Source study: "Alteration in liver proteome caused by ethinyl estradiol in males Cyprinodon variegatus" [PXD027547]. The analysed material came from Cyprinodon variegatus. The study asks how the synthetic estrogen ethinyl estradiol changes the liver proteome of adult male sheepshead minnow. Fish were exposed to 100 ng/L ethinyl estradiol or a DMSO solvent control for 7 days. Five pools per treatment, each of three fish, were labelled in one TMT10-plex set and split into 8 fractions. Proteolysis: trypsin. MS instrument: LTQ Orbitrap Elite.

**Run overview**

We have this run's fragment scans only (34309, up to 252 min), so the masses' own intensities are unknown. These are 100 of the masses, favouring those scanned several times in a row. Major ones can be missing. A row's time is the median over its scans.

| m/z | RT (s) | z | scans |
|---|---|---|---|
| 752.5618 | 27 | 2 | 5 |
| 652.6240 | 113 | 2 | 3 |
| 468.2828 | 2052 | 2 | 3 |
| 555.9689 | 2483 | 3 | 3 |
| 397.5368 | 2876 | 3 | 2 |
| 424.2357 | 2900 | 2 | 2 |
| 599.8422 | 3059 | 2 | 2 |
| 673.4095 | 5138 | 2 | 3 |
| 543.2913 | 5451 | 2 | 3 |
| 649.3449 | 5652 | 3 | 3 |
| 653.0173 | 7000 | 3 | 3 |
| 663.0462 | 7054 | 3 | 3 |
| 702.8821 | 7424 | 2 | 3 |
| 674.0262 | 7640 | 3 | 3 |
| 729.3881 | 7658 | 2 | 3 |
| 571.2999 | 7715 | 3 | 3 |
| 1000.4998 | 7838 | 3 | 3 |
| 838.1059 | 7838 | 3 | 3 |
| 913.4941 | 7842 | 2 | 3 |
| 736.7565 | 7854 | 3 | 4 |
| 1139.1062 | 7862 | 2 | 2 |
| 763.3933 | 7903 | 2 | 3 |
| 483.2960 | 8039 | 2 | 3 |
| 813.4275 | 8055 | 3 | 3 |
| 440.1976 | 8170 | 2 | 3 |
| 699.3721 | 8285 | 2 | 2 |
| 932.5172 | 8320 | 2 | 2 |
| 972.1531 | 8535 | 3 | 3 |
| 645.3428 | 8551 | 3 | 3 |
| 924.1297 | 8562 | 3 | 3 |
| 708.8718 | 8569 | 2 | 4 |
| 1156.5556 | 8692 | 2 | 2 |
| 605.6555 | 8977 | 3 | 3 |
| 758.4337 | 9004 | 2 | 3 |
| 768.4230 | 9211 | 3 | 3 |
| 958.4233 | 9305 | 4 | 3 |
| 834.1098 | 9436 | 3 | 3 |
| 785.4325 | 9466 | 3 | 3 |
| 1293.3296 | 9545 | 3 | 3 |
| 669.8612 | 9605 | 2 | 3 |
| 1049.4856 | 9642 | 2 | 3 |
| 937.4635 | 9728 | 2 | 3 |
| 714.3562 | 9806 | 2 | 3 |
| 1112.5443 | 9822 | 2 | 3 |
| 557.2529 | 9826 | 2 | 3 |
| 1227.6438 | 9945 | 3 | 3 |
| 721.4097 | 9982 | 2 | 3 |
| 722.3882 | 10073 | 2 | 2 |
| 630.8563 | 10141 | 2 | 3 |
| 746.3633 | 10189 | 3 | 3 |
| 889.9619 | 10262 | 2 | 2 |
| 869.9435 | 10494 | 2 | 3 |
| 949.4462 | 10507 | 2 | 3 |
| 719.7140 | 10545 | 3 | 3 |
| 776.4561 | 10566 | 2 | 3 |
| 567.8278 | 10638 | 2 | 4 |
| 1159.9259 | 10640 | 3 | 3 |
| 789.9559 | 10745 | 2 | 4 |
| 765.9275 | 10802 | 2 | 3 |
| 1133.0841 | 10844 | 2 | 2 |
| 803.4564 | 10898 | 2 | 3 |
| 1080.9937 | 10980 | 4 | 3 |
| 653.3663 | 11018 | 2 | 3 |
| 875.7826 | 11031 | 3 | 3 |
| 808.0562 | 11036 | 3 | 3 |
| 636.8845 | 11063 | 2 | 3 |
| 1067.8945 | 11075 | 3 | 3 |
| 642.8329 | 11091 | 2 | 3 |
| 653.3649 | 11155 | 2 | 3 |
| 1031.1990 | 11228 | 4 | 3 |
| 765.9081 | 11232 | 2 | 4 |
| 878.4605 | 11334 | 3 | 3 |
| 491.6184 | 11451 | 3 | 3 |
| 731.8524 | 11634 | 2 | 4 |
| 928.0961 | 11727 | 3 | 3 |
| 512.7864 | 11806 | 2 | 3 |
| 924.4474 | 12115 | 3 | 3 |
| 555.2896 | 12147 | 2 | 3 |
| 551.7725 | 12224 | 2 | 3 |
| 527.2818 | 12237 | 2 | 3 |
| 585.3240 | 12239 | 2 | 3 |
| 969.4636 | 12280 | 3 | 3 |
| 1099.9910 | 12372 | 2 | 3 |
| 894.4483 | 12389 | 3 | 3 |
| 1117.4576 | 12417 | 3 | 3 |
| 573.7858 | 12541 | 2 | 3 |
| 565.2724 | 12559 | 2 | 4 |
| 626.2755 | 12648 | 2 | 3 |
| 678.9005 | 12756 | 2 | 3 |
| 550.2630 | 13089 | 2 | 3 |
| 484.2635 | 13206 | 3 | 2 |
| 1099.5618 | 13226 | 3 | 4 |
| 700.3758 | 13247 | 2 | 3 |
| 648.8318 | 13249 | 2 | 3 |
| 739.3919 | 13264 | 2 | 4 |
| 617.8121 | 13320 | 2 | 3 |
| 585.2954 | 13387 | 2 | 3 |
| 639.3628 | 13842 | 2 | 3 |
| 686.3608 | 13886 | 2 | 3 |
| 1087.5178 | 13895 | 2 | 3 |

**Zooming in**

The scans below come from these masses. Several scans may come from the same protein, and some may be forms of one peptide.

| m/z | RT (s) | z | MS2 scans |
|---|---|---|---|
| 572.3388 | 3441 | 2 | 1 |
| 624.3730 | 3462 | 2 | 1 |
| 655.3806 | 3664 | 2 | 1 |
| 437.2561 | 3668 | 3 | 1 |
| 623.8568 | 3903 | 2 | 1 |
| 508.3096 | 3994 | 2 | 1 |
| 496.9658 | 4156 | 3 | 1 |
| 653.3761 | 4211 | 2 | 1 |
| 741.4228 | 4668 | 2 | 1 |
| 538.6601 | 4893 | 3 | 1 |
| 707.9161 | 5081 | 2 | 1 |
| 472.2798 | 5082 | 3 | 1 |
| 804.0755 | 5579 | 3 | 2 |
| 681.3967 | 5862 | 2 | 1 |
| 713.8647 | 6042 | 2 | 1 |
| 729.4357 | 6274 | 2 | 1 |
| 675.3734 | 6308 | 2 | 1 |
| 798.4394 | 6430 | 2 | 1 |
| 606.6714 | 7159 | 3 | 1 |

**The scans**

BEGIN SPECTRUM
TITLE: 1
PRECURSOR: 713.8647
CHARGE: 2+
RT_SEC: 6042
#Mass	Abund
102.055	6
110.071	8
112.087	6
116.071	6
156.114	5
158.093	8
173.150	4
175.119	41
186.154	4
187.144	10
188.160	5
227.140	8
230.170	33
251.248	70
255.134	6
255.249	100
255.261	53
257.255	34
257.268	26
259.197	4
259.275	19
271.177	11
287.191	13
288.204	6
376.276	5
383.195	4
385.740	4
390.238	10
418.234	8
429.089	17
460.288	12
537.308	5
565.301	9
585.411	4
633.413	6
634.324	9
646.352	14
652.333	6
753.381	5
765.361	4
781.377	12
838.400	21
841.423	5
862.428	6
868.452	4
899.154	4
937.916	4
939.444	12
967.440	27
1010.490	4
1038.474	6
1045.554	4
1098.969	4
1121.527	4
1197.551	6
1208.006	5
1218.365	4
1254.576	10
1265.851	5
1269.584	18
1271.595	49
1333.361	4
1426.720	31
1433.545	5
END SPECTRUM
Best match: [TMT6plex]-GMFSEGEATLR, probability 99%
Source protein: Glutamine--tRNA ligase (A0A3Q2GI66)
Peak identities: 175.119 -> y1; 230.170 -> whole tag; 1426.720 -> p; 967.440 -> b7; 838.400 -> b6; 646.352 -> y6; 287.191 -> b1; 781.377 -> b5; 939.444 -> a7; 460.288 -> y4; 271.177 -> y2-NH3; 390.238 -> a2; 565.301 -> b3; 634.324 -> b4-H2O; 418.234 -> b2; 158.093 -> y1-NH3; 1038.474 -> b8; 652.333 -> b4; 112.087 -> imm R-NH3; 102.055 -> imm E; 862.428 -> y8; 288.204 -> y2; 537.308 -> a3; 753.381 -> a5; 259.197 -> a1

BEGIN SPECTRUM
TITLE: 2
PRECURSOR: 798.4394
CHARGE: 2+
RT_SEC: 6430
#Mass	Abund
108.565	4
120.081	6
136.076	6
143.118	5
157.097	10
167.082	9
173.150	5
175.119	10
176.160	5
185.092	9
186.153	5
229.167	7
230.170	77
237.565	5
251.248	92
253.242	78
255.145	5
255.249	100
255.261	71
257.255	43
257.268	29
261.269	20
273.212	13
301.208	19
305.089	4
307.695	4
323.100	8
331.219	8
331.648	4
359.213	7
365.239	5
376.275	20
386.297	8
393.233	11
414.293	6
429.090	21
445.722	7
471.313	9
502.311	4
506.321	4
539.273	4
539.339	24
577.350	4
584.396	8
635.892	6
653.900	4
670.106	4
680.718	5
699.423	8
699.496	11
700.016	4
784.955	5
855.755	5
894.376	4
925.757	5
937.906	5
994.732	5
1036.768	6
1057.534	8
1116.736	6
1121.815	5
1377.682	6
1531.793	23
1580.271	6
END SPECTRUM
Best match: [TMT6plex]-ALGLDENDYK[TMT6plex], probability 90%
Source protein: Unconventional myosin-VI (A0A3Q2CIV2)
Peak identities: 230.170 -> whole tag; 539.339 -> y2; 376.275 -> y1; 301.208 -> b1; 273.212 -> a1; 471.313 -> b3; 386.297 -> a2; 1057.534 -> b8; 584.396 -> b4; 699.423 -> b5; 414.293 -> b2; 136.076 -> imm Y

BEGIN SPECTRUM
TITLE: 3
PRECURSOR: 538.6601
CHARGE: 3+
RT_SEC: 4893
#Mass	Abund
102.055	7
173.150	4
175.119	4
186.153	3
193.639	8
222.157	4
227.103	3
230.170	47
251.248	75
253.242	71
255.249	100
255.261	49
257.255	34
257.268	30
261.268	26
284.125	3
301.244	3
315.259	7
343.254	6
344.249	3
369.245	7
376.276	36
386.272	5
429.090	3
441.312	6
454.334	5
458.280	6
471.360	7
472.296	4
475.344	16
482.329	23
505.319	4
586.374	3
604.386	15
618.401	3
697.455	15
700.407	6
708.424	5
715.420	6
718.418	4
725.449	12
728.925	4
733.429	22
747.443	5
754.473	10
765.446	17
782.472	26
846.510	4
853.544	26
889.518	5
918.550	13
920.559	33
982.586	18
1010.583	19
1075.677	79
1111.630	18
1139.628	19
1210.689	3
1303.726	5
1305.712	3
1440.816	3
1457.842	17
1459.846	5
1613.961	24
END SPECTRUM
Best match: [TMT6plex]-RLPEGVEEVK[TMT6plex], probability 99%
Source protein: Glyoxylate reductase/hydroxypyruvate reductase (A0A3Q2E2E1)
Peak identities: 230.170 -> whole tag; 376.276 -> y1; 782.472 -> b5; 1613.961 -> p; 482.329 -> b2-NH3; 733.429 -> y4; 1010.583 -> b7; 1139.628 -> b8; 982.586 -> a7; 1111.630 -> a8; 765.446 -> b5-NH3; 475.344 -> y2; 604.386 -> y3; 697.455 -> a4; 725.449 -> b4; 754.473 -> a5; 193.639 -> b1++; 471.360 -> a2; 102.055 -> imm E; 715.420 -> y4-H2O; 708.424 -> b4-NH3; 386.272 -> b1; 889.518 -> y6; 1210.689 -> y9-H2O; 284.125 -> int. PEG; 586.374 -> y3-H2O

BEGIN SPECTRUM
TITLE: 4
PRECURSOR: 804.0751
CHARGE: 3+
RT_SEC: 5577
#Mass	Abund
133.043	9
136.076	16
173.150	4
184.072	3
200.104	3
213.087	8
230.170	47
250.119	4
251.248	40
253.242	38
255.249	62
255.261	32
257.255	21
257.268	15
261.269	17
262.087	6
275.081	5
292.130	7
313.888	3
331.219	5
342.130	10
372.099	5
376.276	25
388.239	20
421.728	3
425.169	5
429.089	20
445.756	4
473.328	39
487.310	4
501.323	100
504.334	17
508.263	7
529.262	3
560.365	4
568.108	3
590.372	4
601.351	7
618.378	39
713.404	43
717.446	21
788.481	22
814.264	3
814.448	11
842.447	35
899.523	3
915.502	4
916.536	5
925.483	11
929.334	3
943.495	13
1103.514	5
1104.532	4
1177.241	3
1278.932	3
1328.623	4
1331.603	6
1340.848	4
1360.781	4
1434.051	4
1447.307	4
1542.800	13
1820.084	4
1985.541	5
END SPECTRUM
Best match: [TMT6plex]-TGIPDETC[Carbamidomethyl]NNYQAVNQK[TMT6plex], probability 99%
Source protein: Cathepsin Z (A0A3Q2CZN3)
Peak identities: 501.323 -> b3; 230.170 -> whole tag; 713.404 -> b5; 618.378 -> y3; 473.328 -> a3; 842.447 -> b6; 376.276 -> y1; 788.481 -> y5; 717.446 -> y4; 388.239 -> b2; 504.334 -> y2; 136.076 -> imm Y; 943.495 -> b7; 925.483 -> b7-H2O; 814.448 -> a6; 342.130 -> int. PDE; 133.043 -> imm C(cam); 213.087 -> int. PD; 292.130 -> int. YQ; 601.351 -> y3-NH3; 1331.603 -> b10; 262.087 -> int. TC[Carbamidomethyl]; 916.536 -> y6; 331.219 -> b1; 275.081 -> int. C[Carbamidomethyl]N; 487.310 -> y2-NH3; 915.502 -> a7; 200.104 -> int. QA; 899.523 -> y6-NH3

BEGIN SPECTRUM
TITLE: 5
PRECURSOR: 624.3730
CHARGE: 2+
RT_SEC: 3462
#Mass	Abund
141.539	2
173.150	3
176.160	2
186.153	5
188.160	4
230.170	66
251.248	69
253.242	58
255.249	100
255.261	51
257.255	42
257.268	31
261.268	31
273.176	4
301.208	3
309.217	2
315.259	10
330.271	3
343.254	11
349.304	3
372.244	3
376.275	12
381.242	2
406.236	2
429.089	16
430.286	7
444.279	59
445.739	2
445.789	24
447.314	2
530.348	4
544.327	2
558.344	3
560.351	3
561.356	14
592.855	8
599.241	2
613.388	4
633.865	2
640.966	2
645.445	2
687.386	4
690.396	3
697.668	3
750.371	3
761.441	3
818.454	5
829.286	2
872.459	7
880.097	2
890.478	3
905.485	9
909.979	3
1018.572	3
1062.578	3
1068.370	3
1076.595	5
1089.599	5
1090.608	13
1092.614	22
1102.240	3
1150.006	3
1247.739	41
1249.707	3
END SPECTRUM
Best match: [TMT6plex]-LSQEGQK[TMT6plex], probability 90%
Source protein: enoyl-CoA hydratase (A0A3Q2EJ81)
Peak identities: 230.170 -> whole tag; 1247.739 -> p; 561.356 -> y3; 376.275 -> y1; 343.254 -> b1; 315.259 -> a1; 905.485 -> y6; 430.286 -> b2; 872.459 -> b6; 818.454 -> y5; 687.386 -> b4; 530.348 -> a3; 558.344 -> b3; 690.396 -> y4; 544.327 -> y3-NH3

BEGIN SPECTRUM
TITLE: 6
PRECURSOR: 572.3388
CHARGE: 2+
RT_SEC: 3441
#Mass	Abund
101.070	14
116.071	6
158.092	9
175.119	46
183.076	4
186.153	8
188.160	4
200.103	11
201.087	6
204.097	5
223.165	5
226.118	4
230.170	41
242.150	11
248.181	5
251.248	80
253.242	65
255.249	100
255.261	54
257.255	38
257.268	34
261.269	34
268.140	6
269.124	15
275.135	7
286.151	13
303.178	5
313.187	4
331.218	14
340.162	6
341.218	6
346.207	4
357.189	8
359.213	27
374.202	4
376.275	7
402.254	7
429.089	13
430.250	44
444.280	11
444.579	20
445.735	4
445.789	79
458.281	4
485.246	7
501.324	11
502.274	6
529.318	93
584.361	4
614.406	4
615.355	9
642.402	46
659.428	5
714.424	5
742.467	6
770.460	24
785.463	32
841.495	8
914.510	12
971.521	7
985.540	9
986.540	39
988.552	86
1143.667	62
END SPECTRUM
Best match: [TMT6plex]-EAVIQAQR, probability 98%
Source protein: Glutamine--tRNA ligase (A0A3Q2GI66)
Peak identities: 529.318 -> b3; 1143.667 -> p; 642.402 -> b4; 175.119 -> y1; 430.250 -> b2; 230.170 -> whole tag; 785.463 -> y7; 359.213 -> b1; 770.460 -> b5; 101.070 -> imm Q; 331.218 -> a1; 286.151 -> y2-NH3; 501.324 -> a3; 158.092 -> y1-NH3; 615.355 -> y5; 357.189 -> y3-NH3; 841.495 -> b6; 402.254 -> a2; 485.246 -> y4-NH3; 742.467 -> a5; 502.274 -> y4; 341.218 -> int. VIQ; 714.424 -> y6; 303.178 -> y2; 313.187 -> int. IQA; 614.406 -> a4

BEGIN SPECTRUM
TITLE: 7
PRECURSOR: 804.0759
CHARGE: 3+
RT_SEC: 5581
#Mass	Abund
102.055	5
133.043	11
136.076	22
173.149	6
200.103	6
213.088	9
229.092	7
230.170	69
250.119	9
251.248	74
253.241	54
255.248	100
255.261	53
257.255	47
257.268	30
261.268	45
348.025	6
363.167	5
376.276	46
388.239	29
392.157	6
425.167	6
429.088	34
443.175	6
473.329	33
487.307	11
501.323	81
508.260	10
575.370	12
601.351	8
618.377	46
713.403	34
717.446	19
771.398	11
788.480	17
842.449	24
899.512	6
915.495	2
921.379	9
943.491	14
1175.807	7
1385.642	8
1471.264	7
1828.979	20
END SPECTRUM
The same precursor as scan 4 and at about the same time. Shared peaks include scan 4's b3, b5, b6, b7, y1, y3, y4 and y5.
Best match: [TMT6plex]-TGIPDETC[Carbamidomethyl]NNYQAVNQK[TMT6plex], probability 99%
Source protein: Cathepsin Z (A0A3Q2CZN3)
Peak identities: 501.323 -> b3; 230.170 -> whole tag; 618.377 -> y3; 376.276 -> y1; 713.403 -> b5; 473.329 -> a3; 388.239 -> b2; 842.449 -> b6; 136.076 -> imm Y; 717.446 -> y4; 788.480 -> y5; 943.491 -> b7; 133.043 -> imm C(cam); 487.307 -> y2-NH3; 601.351 -> y3-NH3; 392.157 -> int. NNY; 899.512 -> y6-NH3; 443.175 -> int. PDET; 102.055 -> imm E; 363.167 -> int. YQA; 915.495 -> a7

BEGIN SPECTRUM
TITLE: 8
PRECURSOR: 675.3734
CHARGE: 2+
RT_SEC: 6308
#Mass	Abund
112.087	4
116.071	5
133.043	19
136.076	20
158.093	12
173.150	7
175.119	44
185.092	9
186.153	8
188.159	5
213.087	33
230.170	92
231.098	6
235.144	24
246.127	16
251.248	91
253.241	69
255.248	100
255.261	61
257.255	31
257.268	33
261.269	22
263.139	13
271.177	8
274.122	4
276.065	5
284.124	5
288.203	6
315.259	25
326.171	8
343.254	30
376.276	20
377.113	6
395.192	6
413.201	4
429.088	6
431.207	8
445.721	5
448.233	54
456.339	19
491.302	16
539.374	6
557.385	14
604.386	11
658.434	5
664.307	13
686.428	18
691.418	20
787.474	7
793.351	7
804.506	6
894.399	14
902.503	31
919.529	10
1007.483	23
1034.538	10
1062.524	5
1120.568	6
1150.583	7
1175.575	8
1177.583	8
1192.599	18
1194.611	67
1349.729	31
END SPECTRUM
Best match: [TMT6plex]-LLTETDC[Carbamidomethyl]LR, probability 90%
Source protein: 3-hydroxyanthranilate 3,4-dioxygenase (HAAO, A0A3Q2D658)
Peak identities: 230.170 -> whole tag; 448.233 -> y3; 175.119 -> y1; 1349.729 -> p; 902.503 -> b6; 343.254 -> b1; 315.259 -> a1; 1007.483 -> y8; 456.339 -> b2; 133.043 -> imm C(cam); 686.428 -> b4; 557.385 -> b3; 894.399 -> y7; 664.307 -> y5; 158.093 -> y1-NH3; 1034.538 -> a7; 431.207 -> y3-NH3; 271.177 -> y2-NH3; 793.351 -> y6; 787.474 -> b5; 377.113 -> int. TDC[Carbamidomethyl]; 539.374 -> b3-H2O; 288.203 -> y2; 658.434 -> a4; 1062.524 -> b7; 112.087 -> imm R-NH3

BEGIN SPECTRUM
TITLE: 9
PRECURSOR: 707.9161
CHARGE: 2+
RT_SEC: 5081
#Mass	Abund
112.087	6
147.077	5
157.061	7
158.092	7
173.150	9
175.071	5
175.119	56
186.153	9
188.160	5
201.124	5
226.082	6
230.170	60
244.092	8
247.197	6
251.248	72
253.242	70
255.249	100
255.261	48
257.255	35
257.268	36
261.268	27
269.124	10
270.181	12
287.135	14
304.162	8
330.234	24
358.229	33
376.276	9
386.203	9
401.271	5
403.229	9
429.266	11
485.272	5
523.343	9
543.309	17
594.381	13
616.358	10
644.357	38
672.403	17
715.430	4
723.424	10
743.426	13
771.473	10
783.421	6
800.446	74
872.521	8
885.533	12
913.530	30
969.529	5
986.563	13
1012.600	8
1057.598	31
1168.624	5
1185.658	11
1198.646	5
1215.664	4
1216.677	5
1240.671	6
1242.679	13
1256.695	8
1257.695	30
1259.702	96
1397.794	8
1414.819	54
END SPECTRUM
Best match: [TMT6plex]-QANTVGLVVER, probability 99%
Source protein: 3-hydroxyanthranilate 3,4-dioxygenase (HAAO, A0A3Q2D658)
Peak identities: 800.446 -> b6; 230.170 -> whole tag; 175.119 -> y1; 1414.819 -> p; 644.357 -> b4; 358.229 -> b1; 1057.598 -> y10; 913.530 -> b7; 330.234 -> a1; 543.309 -> b3; 672.403 -> y6; 287.135 -> y2-NH3; 986.563 -> y9; 743.426 -> b5; 885.533 -> a7; 270.181 -> int. VGL; 429.266 -> b2; 771.473 -> y7; 616.358 -> a4; 386.203 -> y3-NH3; 403.229 -> y3; 872.521 -> y8; 1012.600 -> b8; 304.162 -> y2; 158.092 -> y1-NH3; 783.421 -> b6-NH3; 112.087 -> imm R-NH3; 401.271 -> a2; 969.529 -> y9-NH3; 485.272 -> y4-NH3; 715.430 -> a5

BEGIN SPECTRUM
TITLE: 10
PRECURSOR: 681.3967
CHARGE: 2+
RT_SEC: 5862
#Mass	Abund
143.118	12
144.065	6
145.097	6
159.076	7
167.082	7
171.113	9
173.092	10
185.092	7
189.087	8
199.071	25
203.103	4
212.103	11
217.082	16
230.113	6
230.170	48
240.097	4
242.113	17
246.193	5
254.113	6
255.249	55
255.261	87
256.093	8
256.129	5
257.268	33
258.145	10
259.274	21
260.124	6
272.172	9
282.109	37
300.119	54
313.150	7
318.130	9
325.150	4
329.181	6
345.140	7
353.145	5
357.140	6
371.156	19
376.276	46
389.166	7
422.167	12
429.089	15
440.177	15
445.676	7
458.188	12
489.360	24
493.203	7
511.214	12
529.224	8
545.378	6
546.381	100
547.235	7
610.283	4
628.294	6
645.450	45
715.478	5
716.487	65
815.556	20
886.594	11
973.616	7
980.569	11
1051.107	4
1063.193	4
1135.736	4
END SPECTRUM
Best match: DTTASAVAVGLK[TMT6plex], probability 99%
Source protein: enoyl-CoA hydratase (A0A3Q2EJ81)
Peak identities: 546.381 -> y3; 716.487 -> y5; 300.119 -> b3-H2O; 230.170 -> whole tag; 376.276 -> y1; 645.450 -> y4; 199.071 -> b2-H2O; 489.360 -> y2; 815.556 -> y6; 371.156 -> b4-H2O; 242.113 -> int. TAS-H2O; 217.082 -> b2; 458.188 -> b5-H2O; 143.118 -> int. AV-CO; 212.103 -> int. ASA-H2O; 886.594 -> y7; 173.092 -> int. TA; 258.145 -> int. SAV; 171.113 -> int. AV; 318.130 -> b3; 189.087 -> a2; 529.224 -> b6-H2O; 185.092 -> int. TT-H2O; 389.166 -> b4; 973.616 -> y8; 547.235 -> b6; 159.076 -> int. AS; 145.097 -> int. TA-CO; 628.294 -> b7-H2O; 230.113 -> int. ASA; 329.181 -> int. ASAV; 260.124 -> int. TAS; 203.103 -> int. TT

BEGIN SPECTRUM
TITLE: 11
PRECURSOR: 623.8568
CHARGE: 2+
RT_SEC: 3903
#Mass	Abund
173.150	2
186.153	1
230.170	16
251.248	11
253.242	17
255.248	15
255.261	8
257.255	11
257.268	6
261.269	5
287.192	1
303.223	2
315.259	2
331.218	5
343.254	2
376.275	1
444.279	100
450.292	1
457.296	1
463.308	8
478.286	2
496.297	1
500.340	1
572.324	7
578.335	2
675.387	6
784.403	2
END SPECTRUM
Best match: [TMT6plex]-INDPN[Deamidated]SK[TMT6plex], probability 90%
Source protein: enoyl-CoA hydratase (A0A3Q2EJ81)
Peak identities: 230.170 -> whole tag; 463.308 -> y2; 572.324 -> b3; 675.387 -> y4; 578.335 -> y3; 343.254 -> b1; 784.403 -> b5; 315.259 -> a1; 376.275 -> y1; 457.296 -> b2

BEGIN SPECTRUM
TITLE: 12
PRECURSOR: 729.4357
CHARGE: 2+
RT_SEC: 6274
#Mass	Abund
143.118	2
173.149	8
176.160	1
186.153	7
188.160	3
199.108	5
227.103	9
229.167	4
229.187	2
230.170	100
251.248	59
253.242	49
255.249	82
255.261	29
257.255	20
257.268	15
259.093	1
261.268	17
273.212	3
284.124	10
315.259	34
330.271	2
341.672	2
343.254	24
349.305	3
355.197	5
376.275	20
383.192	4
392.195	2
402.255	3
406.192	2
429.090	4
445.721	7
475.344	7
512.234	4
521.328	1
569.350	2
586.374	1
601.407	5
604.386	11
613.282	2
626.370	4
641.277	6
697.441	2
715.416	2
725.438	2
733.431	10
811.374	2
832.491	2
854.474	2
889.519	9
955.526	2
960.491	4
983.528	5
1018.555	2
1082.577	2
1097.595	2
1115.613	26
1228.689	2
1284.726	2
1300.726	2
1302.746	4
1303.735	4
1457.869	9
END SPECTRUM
Against scan 3, the neutral mass is about 156.10 Da lighter. Recurring here: that scan's y1, y2, y3, y4 and y6. Moved by the same mass: that scan's b4 to 569.350 (b3 here), b5 to 626.370 (b4 here), b7 to 854.474 (b6 here), b8 to 983.528 (b7 here).
Best match: [TMT6plex]-LPEGVEEVK[TMT6plex], probability 99%
Source protein: Glyoxylate reductase/hydroxypyruvate reductase (A0A3Q2E2E1)
Peak identities: 230.170 -> whole tag; 315.259 -> a1; 1115.613 -> y8; 343.254 -> b1; 376.275 -> y1; 604.386 -> y3; 733.431 -> y4; 284.124 -> int. PEG; 1457.869 -> p; 889.519 -> y6; 475.344 -> y2; 641.277 -> int. PEGVEE; 983.528 -> b7; 512.234 -> int. PEGVE; 626.370 -> b4; 383.192 -> int. PEGV; 715.416 -> y4-H2O; 1097.595 -> y8-H2O; 1018.555 -> y7; 854.474 -> b6; 832.491 -> y5; 955.526 -> a7; 569.350 -> b3; 697.441 -> a5; 725.438 -> b5; 586.374 -> y3-H2O

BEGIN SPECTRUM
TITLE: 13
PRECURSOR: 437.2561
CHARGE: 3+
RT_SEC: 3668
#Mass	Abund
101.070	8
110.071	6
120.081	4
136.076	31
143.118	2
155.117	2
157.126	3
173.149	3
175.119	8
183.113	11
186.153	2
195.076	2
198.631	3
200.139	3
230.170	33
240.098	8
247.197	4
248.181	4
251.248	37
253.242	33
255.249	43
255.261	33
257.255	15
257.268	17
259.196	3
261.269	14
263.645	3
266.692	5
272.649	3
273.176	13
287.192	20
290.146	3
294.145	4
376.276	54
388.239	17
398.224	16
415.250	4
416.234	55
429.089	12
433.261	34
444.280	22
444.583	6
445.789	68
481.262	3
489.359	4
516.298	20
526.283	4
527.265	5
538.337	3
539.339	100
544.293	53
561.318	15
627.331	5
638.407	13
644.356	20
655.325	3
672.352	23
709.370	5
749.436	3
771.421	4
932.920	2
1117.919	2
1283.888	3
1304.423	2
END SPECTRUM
Best match: [TMT6plex]-GEQQVYK[TMT6plex], probability 99%
Source protein: enoyl-CoA hydratase (A0A3Q2EJ81)
Peak identities: 539.339 -> y2; 416.234 -> b2; 376.276 -> y1; 544.293 -> b3; 230.170 -> whole tag; 136.076 -> imm Y; 672.352 -> b4; 644.356 -> a4; 287.192 -> b1; 516.298 -> a3; 388.239 -> a2; 398.224 -> b2-H2O; 638.407 -> y3; 101.070 -> imm Q; 527.265 -> b3-NH3; 526.283 -> b3-H2O; 771.421 -> b5; 259.196 -> a1; 655.325 -> b4-NH3; 749.436 -> y4-NH3

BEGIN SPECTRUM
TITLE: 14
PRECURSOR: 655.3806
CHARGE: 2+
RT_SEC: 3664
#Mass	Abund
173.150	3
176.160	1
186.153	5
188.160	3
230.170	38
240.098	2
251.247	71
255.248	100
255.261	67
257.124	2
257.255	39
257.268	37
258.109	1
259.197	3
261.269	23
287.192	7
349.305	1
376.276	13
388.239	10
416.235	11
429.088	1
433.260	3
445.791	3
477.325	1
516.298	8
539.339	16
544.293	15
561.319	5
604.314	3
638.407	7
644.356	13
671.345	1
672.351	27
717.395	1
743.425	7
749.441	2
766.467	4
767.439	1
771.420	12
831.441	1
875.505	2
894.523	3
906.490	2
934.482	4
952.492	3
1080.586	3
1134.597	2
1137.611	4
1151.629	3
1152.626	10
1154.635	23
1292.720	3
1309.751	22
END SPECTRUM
The same neutral mass as scan 13, in a different charge state and at about the same time. Recurring here: that scan's b1, b2, b3, b4, b5, y1, y2 and y3.
Best match: [TMT6plex]-GEQQVYK[TMT6plex], probability 99%
Source protein: enoyl-CoA hydratase (A0A3Q2EJ81)
Peak identities: 230.170 -> whole tag; 672.351 -> b4; 1309.751 -> p; 539.339 -> y2; 544.293 -> b3; 376.276 -> y1; 644.356 -> a4; 771.420 -> b5; 416.235 -> b2; 388.239 -> a2; 516.298 -> a3; 638.407 -> y3; 743.425 -> a5; 287.192 -> b1; 766.467 -> y4; 934.482 -> b6; 259.197 -> a1; 894.523 -> y5; 749.441 -> y4-NH3; 906.490 -> a6

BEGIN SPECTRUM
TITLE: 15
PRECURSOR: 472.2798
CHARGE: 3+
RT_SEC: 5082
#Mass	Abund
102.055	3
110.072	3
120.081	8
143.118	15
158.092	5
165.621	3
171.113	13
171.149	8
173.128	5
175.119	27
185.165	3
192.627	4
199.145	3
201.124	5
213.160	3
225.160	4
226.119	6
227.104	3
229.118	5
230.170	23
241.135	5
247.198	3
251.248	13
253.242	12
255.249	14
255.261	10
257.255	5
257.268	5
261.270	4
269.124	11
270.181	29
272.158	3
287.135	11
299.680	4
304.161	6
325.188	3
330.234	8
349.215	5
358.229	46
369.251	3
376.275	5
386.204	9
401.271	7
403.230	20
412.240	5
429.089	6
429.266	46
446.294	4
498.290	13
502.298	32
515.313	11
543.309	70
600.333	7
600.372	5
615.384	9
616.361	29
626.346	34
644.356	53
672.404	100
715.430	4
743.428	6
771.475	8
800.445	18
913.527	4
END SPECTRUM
The same neutral mass as scan 9, at another charge and at about the same time. The peaks in common include scan 9's b5, b6, b7, y1, y2, y3, y6 and y7.
Best match: [TMT6plex]-QANTVGLVVER, probability 99%
Source protein: 3-hydroxyanthranilate 3,4-dioxygenase (HAAO, A0A3Q2D658)
Peak identities: 672.404 -> y6; 543.309 -> b3; 644.356 -> b4; 429.266 -> b2; 358.229 -> b1; 626.346 -> b4-H2O; 502.298 -> y4; 616.361 -> a4; 270.181 -> int. VGL; 175.119 -> y1; 230.170 -> whole tag; 403.230 -> y3; 800.445 -> b6; 143.118 -> int. GL-CO; 171.113 -> int. GL; 287.135 -> y2-NH3; 515.313 -> a3; 386.204 -> y3-NH3; 615.384 -> y5; 330.234 -> a1; 771.475 -> y7; 171.149 -> int. VV-CO; 401.271 -> a2; 304.161 -> y2; 743.428 -> b5; 158.092 -> y1-NH3; 201.124 -> int. TV; 229.118 -> int. VE; 173.128 -> int. TV-CO; 412.240 -> b2-NH3; 715.430 -> a5; 913.527 -> b7; 299.680 -> y5-NH3++; 185.165 -> int. LV-CO; 369.251 -> int. VGLV; 199.145 -> int. VV; 213.160 -> int. LV; 102.055 -> imm E

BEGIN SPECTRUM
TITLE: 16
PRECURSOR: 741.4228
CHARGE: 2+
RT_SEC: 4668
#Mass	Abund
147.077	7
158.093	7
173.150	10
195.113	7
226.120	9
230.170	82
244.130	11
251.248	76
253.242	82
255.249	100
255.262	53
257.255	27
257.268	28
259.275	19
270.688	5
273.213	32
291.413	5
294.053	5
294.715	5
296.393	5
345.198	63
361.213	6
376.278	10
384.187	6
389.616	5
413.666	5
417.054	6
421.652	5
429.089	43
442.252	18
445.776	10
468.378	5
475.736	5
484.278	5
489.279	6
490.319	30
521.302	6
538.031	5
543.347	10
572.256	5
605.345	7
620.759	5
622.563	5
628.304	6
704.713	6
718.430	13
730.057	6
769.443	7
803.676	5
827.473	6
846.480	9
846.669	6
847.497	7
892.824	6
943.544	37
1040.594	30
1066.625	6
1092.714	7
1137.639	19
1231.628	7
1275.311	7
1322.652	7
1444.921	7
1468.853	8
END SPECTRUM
Best match: [TMT6plex]-DPPPQLDNK[TMT6plex], probability 99%
Source protein: Mitotic spindle positioning (A0A3Q2EB59)
Peak identities: 230.170 -> whole tag; 345.198 -> b1; 943.544 -> y6; 1040.594 -> y7; 490.319 -> y2; 1137.639 -> y8; 442.252 -> b2; 718.430 -> y4; 376.278 -> y1; 846.480 -> y5; 605.345 -> y3

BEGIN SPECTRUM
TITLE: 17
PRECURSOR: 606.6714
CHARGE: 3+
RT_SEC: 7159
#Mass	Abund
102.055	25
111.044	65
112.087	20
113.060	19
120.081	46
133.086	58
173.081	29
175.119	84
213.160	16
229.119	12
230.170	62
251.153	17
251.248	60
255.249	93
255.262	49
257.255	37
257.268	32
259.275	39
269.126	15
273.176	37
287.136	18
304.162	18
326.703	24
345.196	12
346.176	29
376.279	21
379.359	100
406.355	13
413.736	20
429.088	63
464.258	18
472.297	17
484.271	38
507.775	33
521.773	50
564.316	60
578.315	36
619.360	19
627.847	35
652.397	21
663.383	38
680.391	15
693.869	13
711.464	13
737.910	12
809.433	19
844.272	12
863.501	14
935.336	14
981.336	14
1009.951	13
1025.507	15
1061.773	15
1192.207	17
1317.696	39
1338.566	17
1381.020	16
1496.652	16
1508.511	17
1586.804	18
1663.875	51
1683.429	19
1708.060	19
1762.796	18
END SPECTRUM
Best match: [TMT6plex]-DRPVEESLVLFER, probability 99%
Source protein: Glutamine--tRNA ligase (A0A3Q2GI66)
Peak identities: 175.119 -> y1; 230.170 -> whole tag; 564.316 -> y4; 521.773 -> b7++; 120.081 -> imm F; 1317.696 -> y11; 663.383 -> y5; 484.271 -> b2-NH3; 578.315 -> b8++; 627.847 -> b9++; 102.055 -> imm E; 413.736 -> b5++; 112.087 -> imm R-NH3; 809.433 -> b5-NH3; 304.162 -> y2; 287.136 -> y2-NH3; 251.153 -> b2++; 680.391 -> b4-NH3; 1025.507 -> b7-NH3; 863.501 -> y7; 345.196 -> b1

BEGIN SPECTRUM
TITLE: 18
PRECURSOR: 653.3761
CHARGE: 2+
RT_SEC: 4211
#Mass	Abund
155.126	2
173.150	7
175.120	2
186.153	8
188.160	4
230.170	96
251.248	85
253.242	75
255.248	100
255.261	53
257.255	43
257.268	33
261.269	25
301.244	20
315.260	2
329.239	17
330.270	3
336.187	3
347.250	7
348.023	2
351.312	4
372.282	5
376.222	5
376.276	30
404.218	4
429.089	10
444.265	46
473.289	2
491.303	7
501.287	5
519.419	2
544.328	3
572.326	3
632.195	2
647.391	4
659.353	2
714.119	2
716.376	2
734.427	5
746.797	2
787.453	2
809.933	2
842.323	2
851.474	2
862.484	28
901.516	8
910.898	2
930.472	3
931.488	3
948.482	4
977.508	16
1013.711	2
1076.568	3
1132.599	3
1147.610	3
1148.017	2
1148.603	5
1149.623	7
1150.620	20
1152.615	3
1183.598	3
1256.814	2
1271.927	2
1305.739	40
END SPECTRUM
Best match: [TMT6plex]-VN[Deamidated]GASGVDK[TMT6plex], probability 99%
Source protein: Glutamine--tRNA ligase (A0A3Q2GI66)
Peak identities: 230.170 -> whole tag; 444.265 -> b2; 1305.739 -> p; 376.276 -> y1; 862.484 -> y7; 301.244 -> a1; 329.239 -> b1; 977.508 -> y8; 491.303 -> y2; 734.427 -> y5; 501.287 -> b3; 647.391 -> y4; 572.326 -> b4; 544.328 -> a4; 930.472 -> b8; 473.289 -> a3; 787.453 -> y6-H2O; 659.353 -> b5; 716.376 -> b6

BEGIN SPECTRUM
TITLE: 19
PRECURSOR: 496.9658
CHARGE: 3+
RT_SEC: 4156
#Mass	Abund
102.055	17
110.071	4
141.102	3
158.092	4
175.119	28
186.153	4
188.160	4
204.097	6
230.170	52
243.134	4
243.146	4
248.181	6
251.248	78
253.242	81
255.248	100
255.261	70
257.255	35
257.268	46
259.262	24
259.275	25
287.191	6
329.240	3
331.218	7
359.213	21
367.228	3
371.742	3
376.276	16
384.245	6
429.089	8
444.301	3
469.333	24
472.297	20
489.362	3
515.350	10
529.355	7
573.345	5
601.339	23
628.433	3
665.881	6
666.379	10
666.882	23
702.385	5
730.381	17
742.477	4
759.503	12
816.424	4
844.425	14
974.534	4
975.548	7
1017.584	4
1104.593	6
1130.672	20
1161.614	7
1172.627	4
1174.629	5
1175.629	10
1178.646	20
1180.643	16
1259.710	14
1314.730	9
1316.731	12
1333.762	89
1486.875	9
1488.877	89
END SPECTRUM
Best match: [TMT6plex]-EIEENLK[TMT6plex]R, probability 90%
Source protein: Mitotic spindle positioning (A0A3Q2EB59)
Peak identities: 1488.877 -> p; 230.170 -> whole tag; 175.119 -> y1; 601.339 -> b3; 359.213 -> b1; 472.297 -> b2; 1130.672 -> y7; 102.055 -> imm E; 730.381 -> b4; 844.425 -> b5; 759.503 -> y4; 515.350 -> y2-NH3; 331.218 -> a1; 573.345 -> a3; 702.385 -> a4; 158.092 -> y1-NH3; 816.424 -> a5; 1017.584 -> y6; 742.477 -> y4-NH3; 444.301 -> a2; 371.742 -> y4-NH3++; 628.433 -> y3-NH3

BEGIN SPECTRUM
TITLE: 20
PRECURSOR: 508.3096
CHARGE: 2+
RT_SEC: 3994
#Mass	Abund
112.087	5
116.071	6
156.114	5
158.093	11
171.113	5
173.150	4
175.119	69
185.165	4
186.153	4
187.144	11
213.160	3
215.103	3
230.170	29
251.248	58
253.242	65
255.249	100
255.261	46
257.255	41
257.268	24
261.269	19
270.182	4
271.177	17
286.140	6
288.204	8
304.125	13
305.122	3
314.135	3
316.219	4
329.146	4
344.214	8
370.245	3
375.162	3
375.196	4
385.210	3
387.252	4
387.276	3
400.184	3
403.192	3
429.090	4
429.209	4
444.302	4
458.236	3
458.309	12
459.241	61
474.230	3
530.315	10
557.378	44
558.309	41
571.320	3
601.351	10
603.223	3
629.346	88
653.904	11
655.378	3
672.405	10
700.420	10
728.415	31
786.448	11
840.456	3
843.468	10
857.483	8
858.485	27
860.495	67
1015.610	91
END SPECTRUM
Best match: [TMT6plex]-NDVAVIR, probability 95%
Source protein: enoyl-CoA hydratase (A0A3Q2EJ81)
Peak identities: 1015.610 -> p; 629.346 -> b4; 175.119 -> y1; 459.241 -> b2; 557.378 -> y5; 558.309 -> b3; 728.415 -> b5; 230.170 -> whole tag; 271.177 -> y2-NH3; 458.309 -> y4; 158.093 -> y1-NH3; 530.315 -> a3; 672.405 -> y6; 601.351 -> a4; 700.420 -> a5; 288.204 -> y2; 344.214 -> b1; 286.140 -> int. DVA; 112.087 -> imm R-NH3; 316.219 -> a1; 270.182 -> int. VAV; 385.210 -> int. DVAV; 387.276 -> y3; 370.245 -> y3-NH3; 655.378 -> y6-NH3

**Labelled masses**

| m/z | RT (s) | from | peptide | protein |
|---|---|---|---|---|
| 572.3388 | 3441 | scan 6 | [TMT6plex]-EAVIQAQR | Glutamine--tRNA ligase (A0A3Q2GI66) |
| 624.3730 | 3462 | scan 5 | [TMT6plex]-LSQEGQK[TMT6plex] | enoyl-CoA hydratase (A0A3Q2EJ81) |
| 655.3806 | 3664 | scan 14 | [TMT6plex]-GEQQVYK[TMT6plex] | enoyl-CoA hydratase (A0A3Q2EJ81) |
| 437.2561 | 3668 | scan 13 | [TMT6plex]-GEQQVYK[TMT6plex] | enoyl-CoA hydratase (A0A3Q2EJ81) |
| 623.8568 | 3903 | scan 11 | [TMT6plex]-INDPN[Deamidated]SK[TMT6plex] | enoyl-CoA hydratase (A0A3Q2EJ81) |
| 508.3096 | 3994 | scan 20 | [TMT6plex]-NDVAVIR | enoyl-CoA hydratase (A0A3Q2EJ81) |
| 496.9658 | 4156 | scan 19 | [TMT6plex]-EIEENLK[TMT6plex]R | Mitotic spindle positioning (A0A3Q2EB59) |
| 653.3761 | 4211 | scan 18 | [TMT6plex]-VN[Deamidated]GASGVDK[TMT6plex] | Glutamine--tRNA ligase (A0A3Q2GI66) |
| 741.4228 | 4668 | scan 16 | [TMT6plex]-DPPPQLDNK[TMT6plex] | Mitotic spindle positioning (A0A3Q2EB59) |
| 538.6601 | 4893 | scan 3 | [TMT6plex]-RLPEGVEEVK[TMT6plex] | Glyoxylate reductase/hydroxypyruvate reductase (A0A3Q2E2E1) |
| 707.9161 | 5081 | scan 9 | [TMT6plex]-QANTVGLVVER | HAAO |
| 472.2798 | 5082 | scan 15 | [TMT6plex]-QANTVGLVVER | HAAO |
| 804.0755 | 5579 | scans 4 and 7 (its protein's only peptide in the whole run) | [TMT6plex]-TGIPDETC[Carbamidomethyl]NNYQAVNQK[TMT6plex] | Cathepsin Z (A0A3Q2CZN3) (rests on one peptide) |
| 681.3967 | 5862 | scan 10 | DTTASAVAVGLK[TMT6plex] | enoyl-CoA hydratase (A0A3Q2EJ81) |
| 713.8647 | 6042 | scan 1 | [TMT6plex]-GMFSEGEATLR | Glutamine--tRNA ligase (A0A3Q2GI66) |
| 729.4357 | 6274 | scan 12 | [TMT6plex]-LPEGVEEVK[TMT6plex] | Glyoxylate reductase/hydroxypyruvate reductase (A0A3Q2E2E1) |
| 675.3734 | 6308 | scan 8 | [TMT6plex]-LLTETDC[Carbamidomethyl]LR | HAAO |
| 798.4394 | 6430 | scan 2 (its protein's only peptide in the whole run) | [TMT6plex]-ALGLDENDYK[TMT6plex] | Unconventional myosin-VI (A0A3Q2CIV2) (rests on one peptide) |
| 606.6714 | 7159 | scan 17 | [TMT6plex]-DRPVEESLVLFER | Glutamine--tRNA ligase (A0A3Q2GI66) |

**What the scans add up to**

- Scans 1, 6, 17 and 18: 4 peptides of Glutamine--tRNA ligase (A0A3Q2GI66). These scans cover residues 33-49, 378-390 and 394-404 of its 776 residues.
- Scans 3 and 12: 2 peptides of Glyoxylate reductase/hydroxypyruvate reductase (A0A3Q2E2E1). These scans cover residues 127-136 of its 329 residues.
- Scans 5, 10, 11, 13, 14 and 20: 5 peptides of enoyl-CoA hydratase (A0A3Q2EJ81). These scans cover residues 33-46, 105-111, 386-392 and 506-517 of its 643 residues.
- Scans 8, 9 and 15: 2 peptides of 3-hydroxyanthranilate 3,4-dioxygenase (HAAO, A0A3Q2D658). These scans cover residues 99-109 and 112-120 of its 287 residues.
- Scans 16 and 19: 2 peptides of Mitotic spindle positioning (A0A3Q2EB59). These scans cover residues 501-509 and 622-629 of its 783 residues.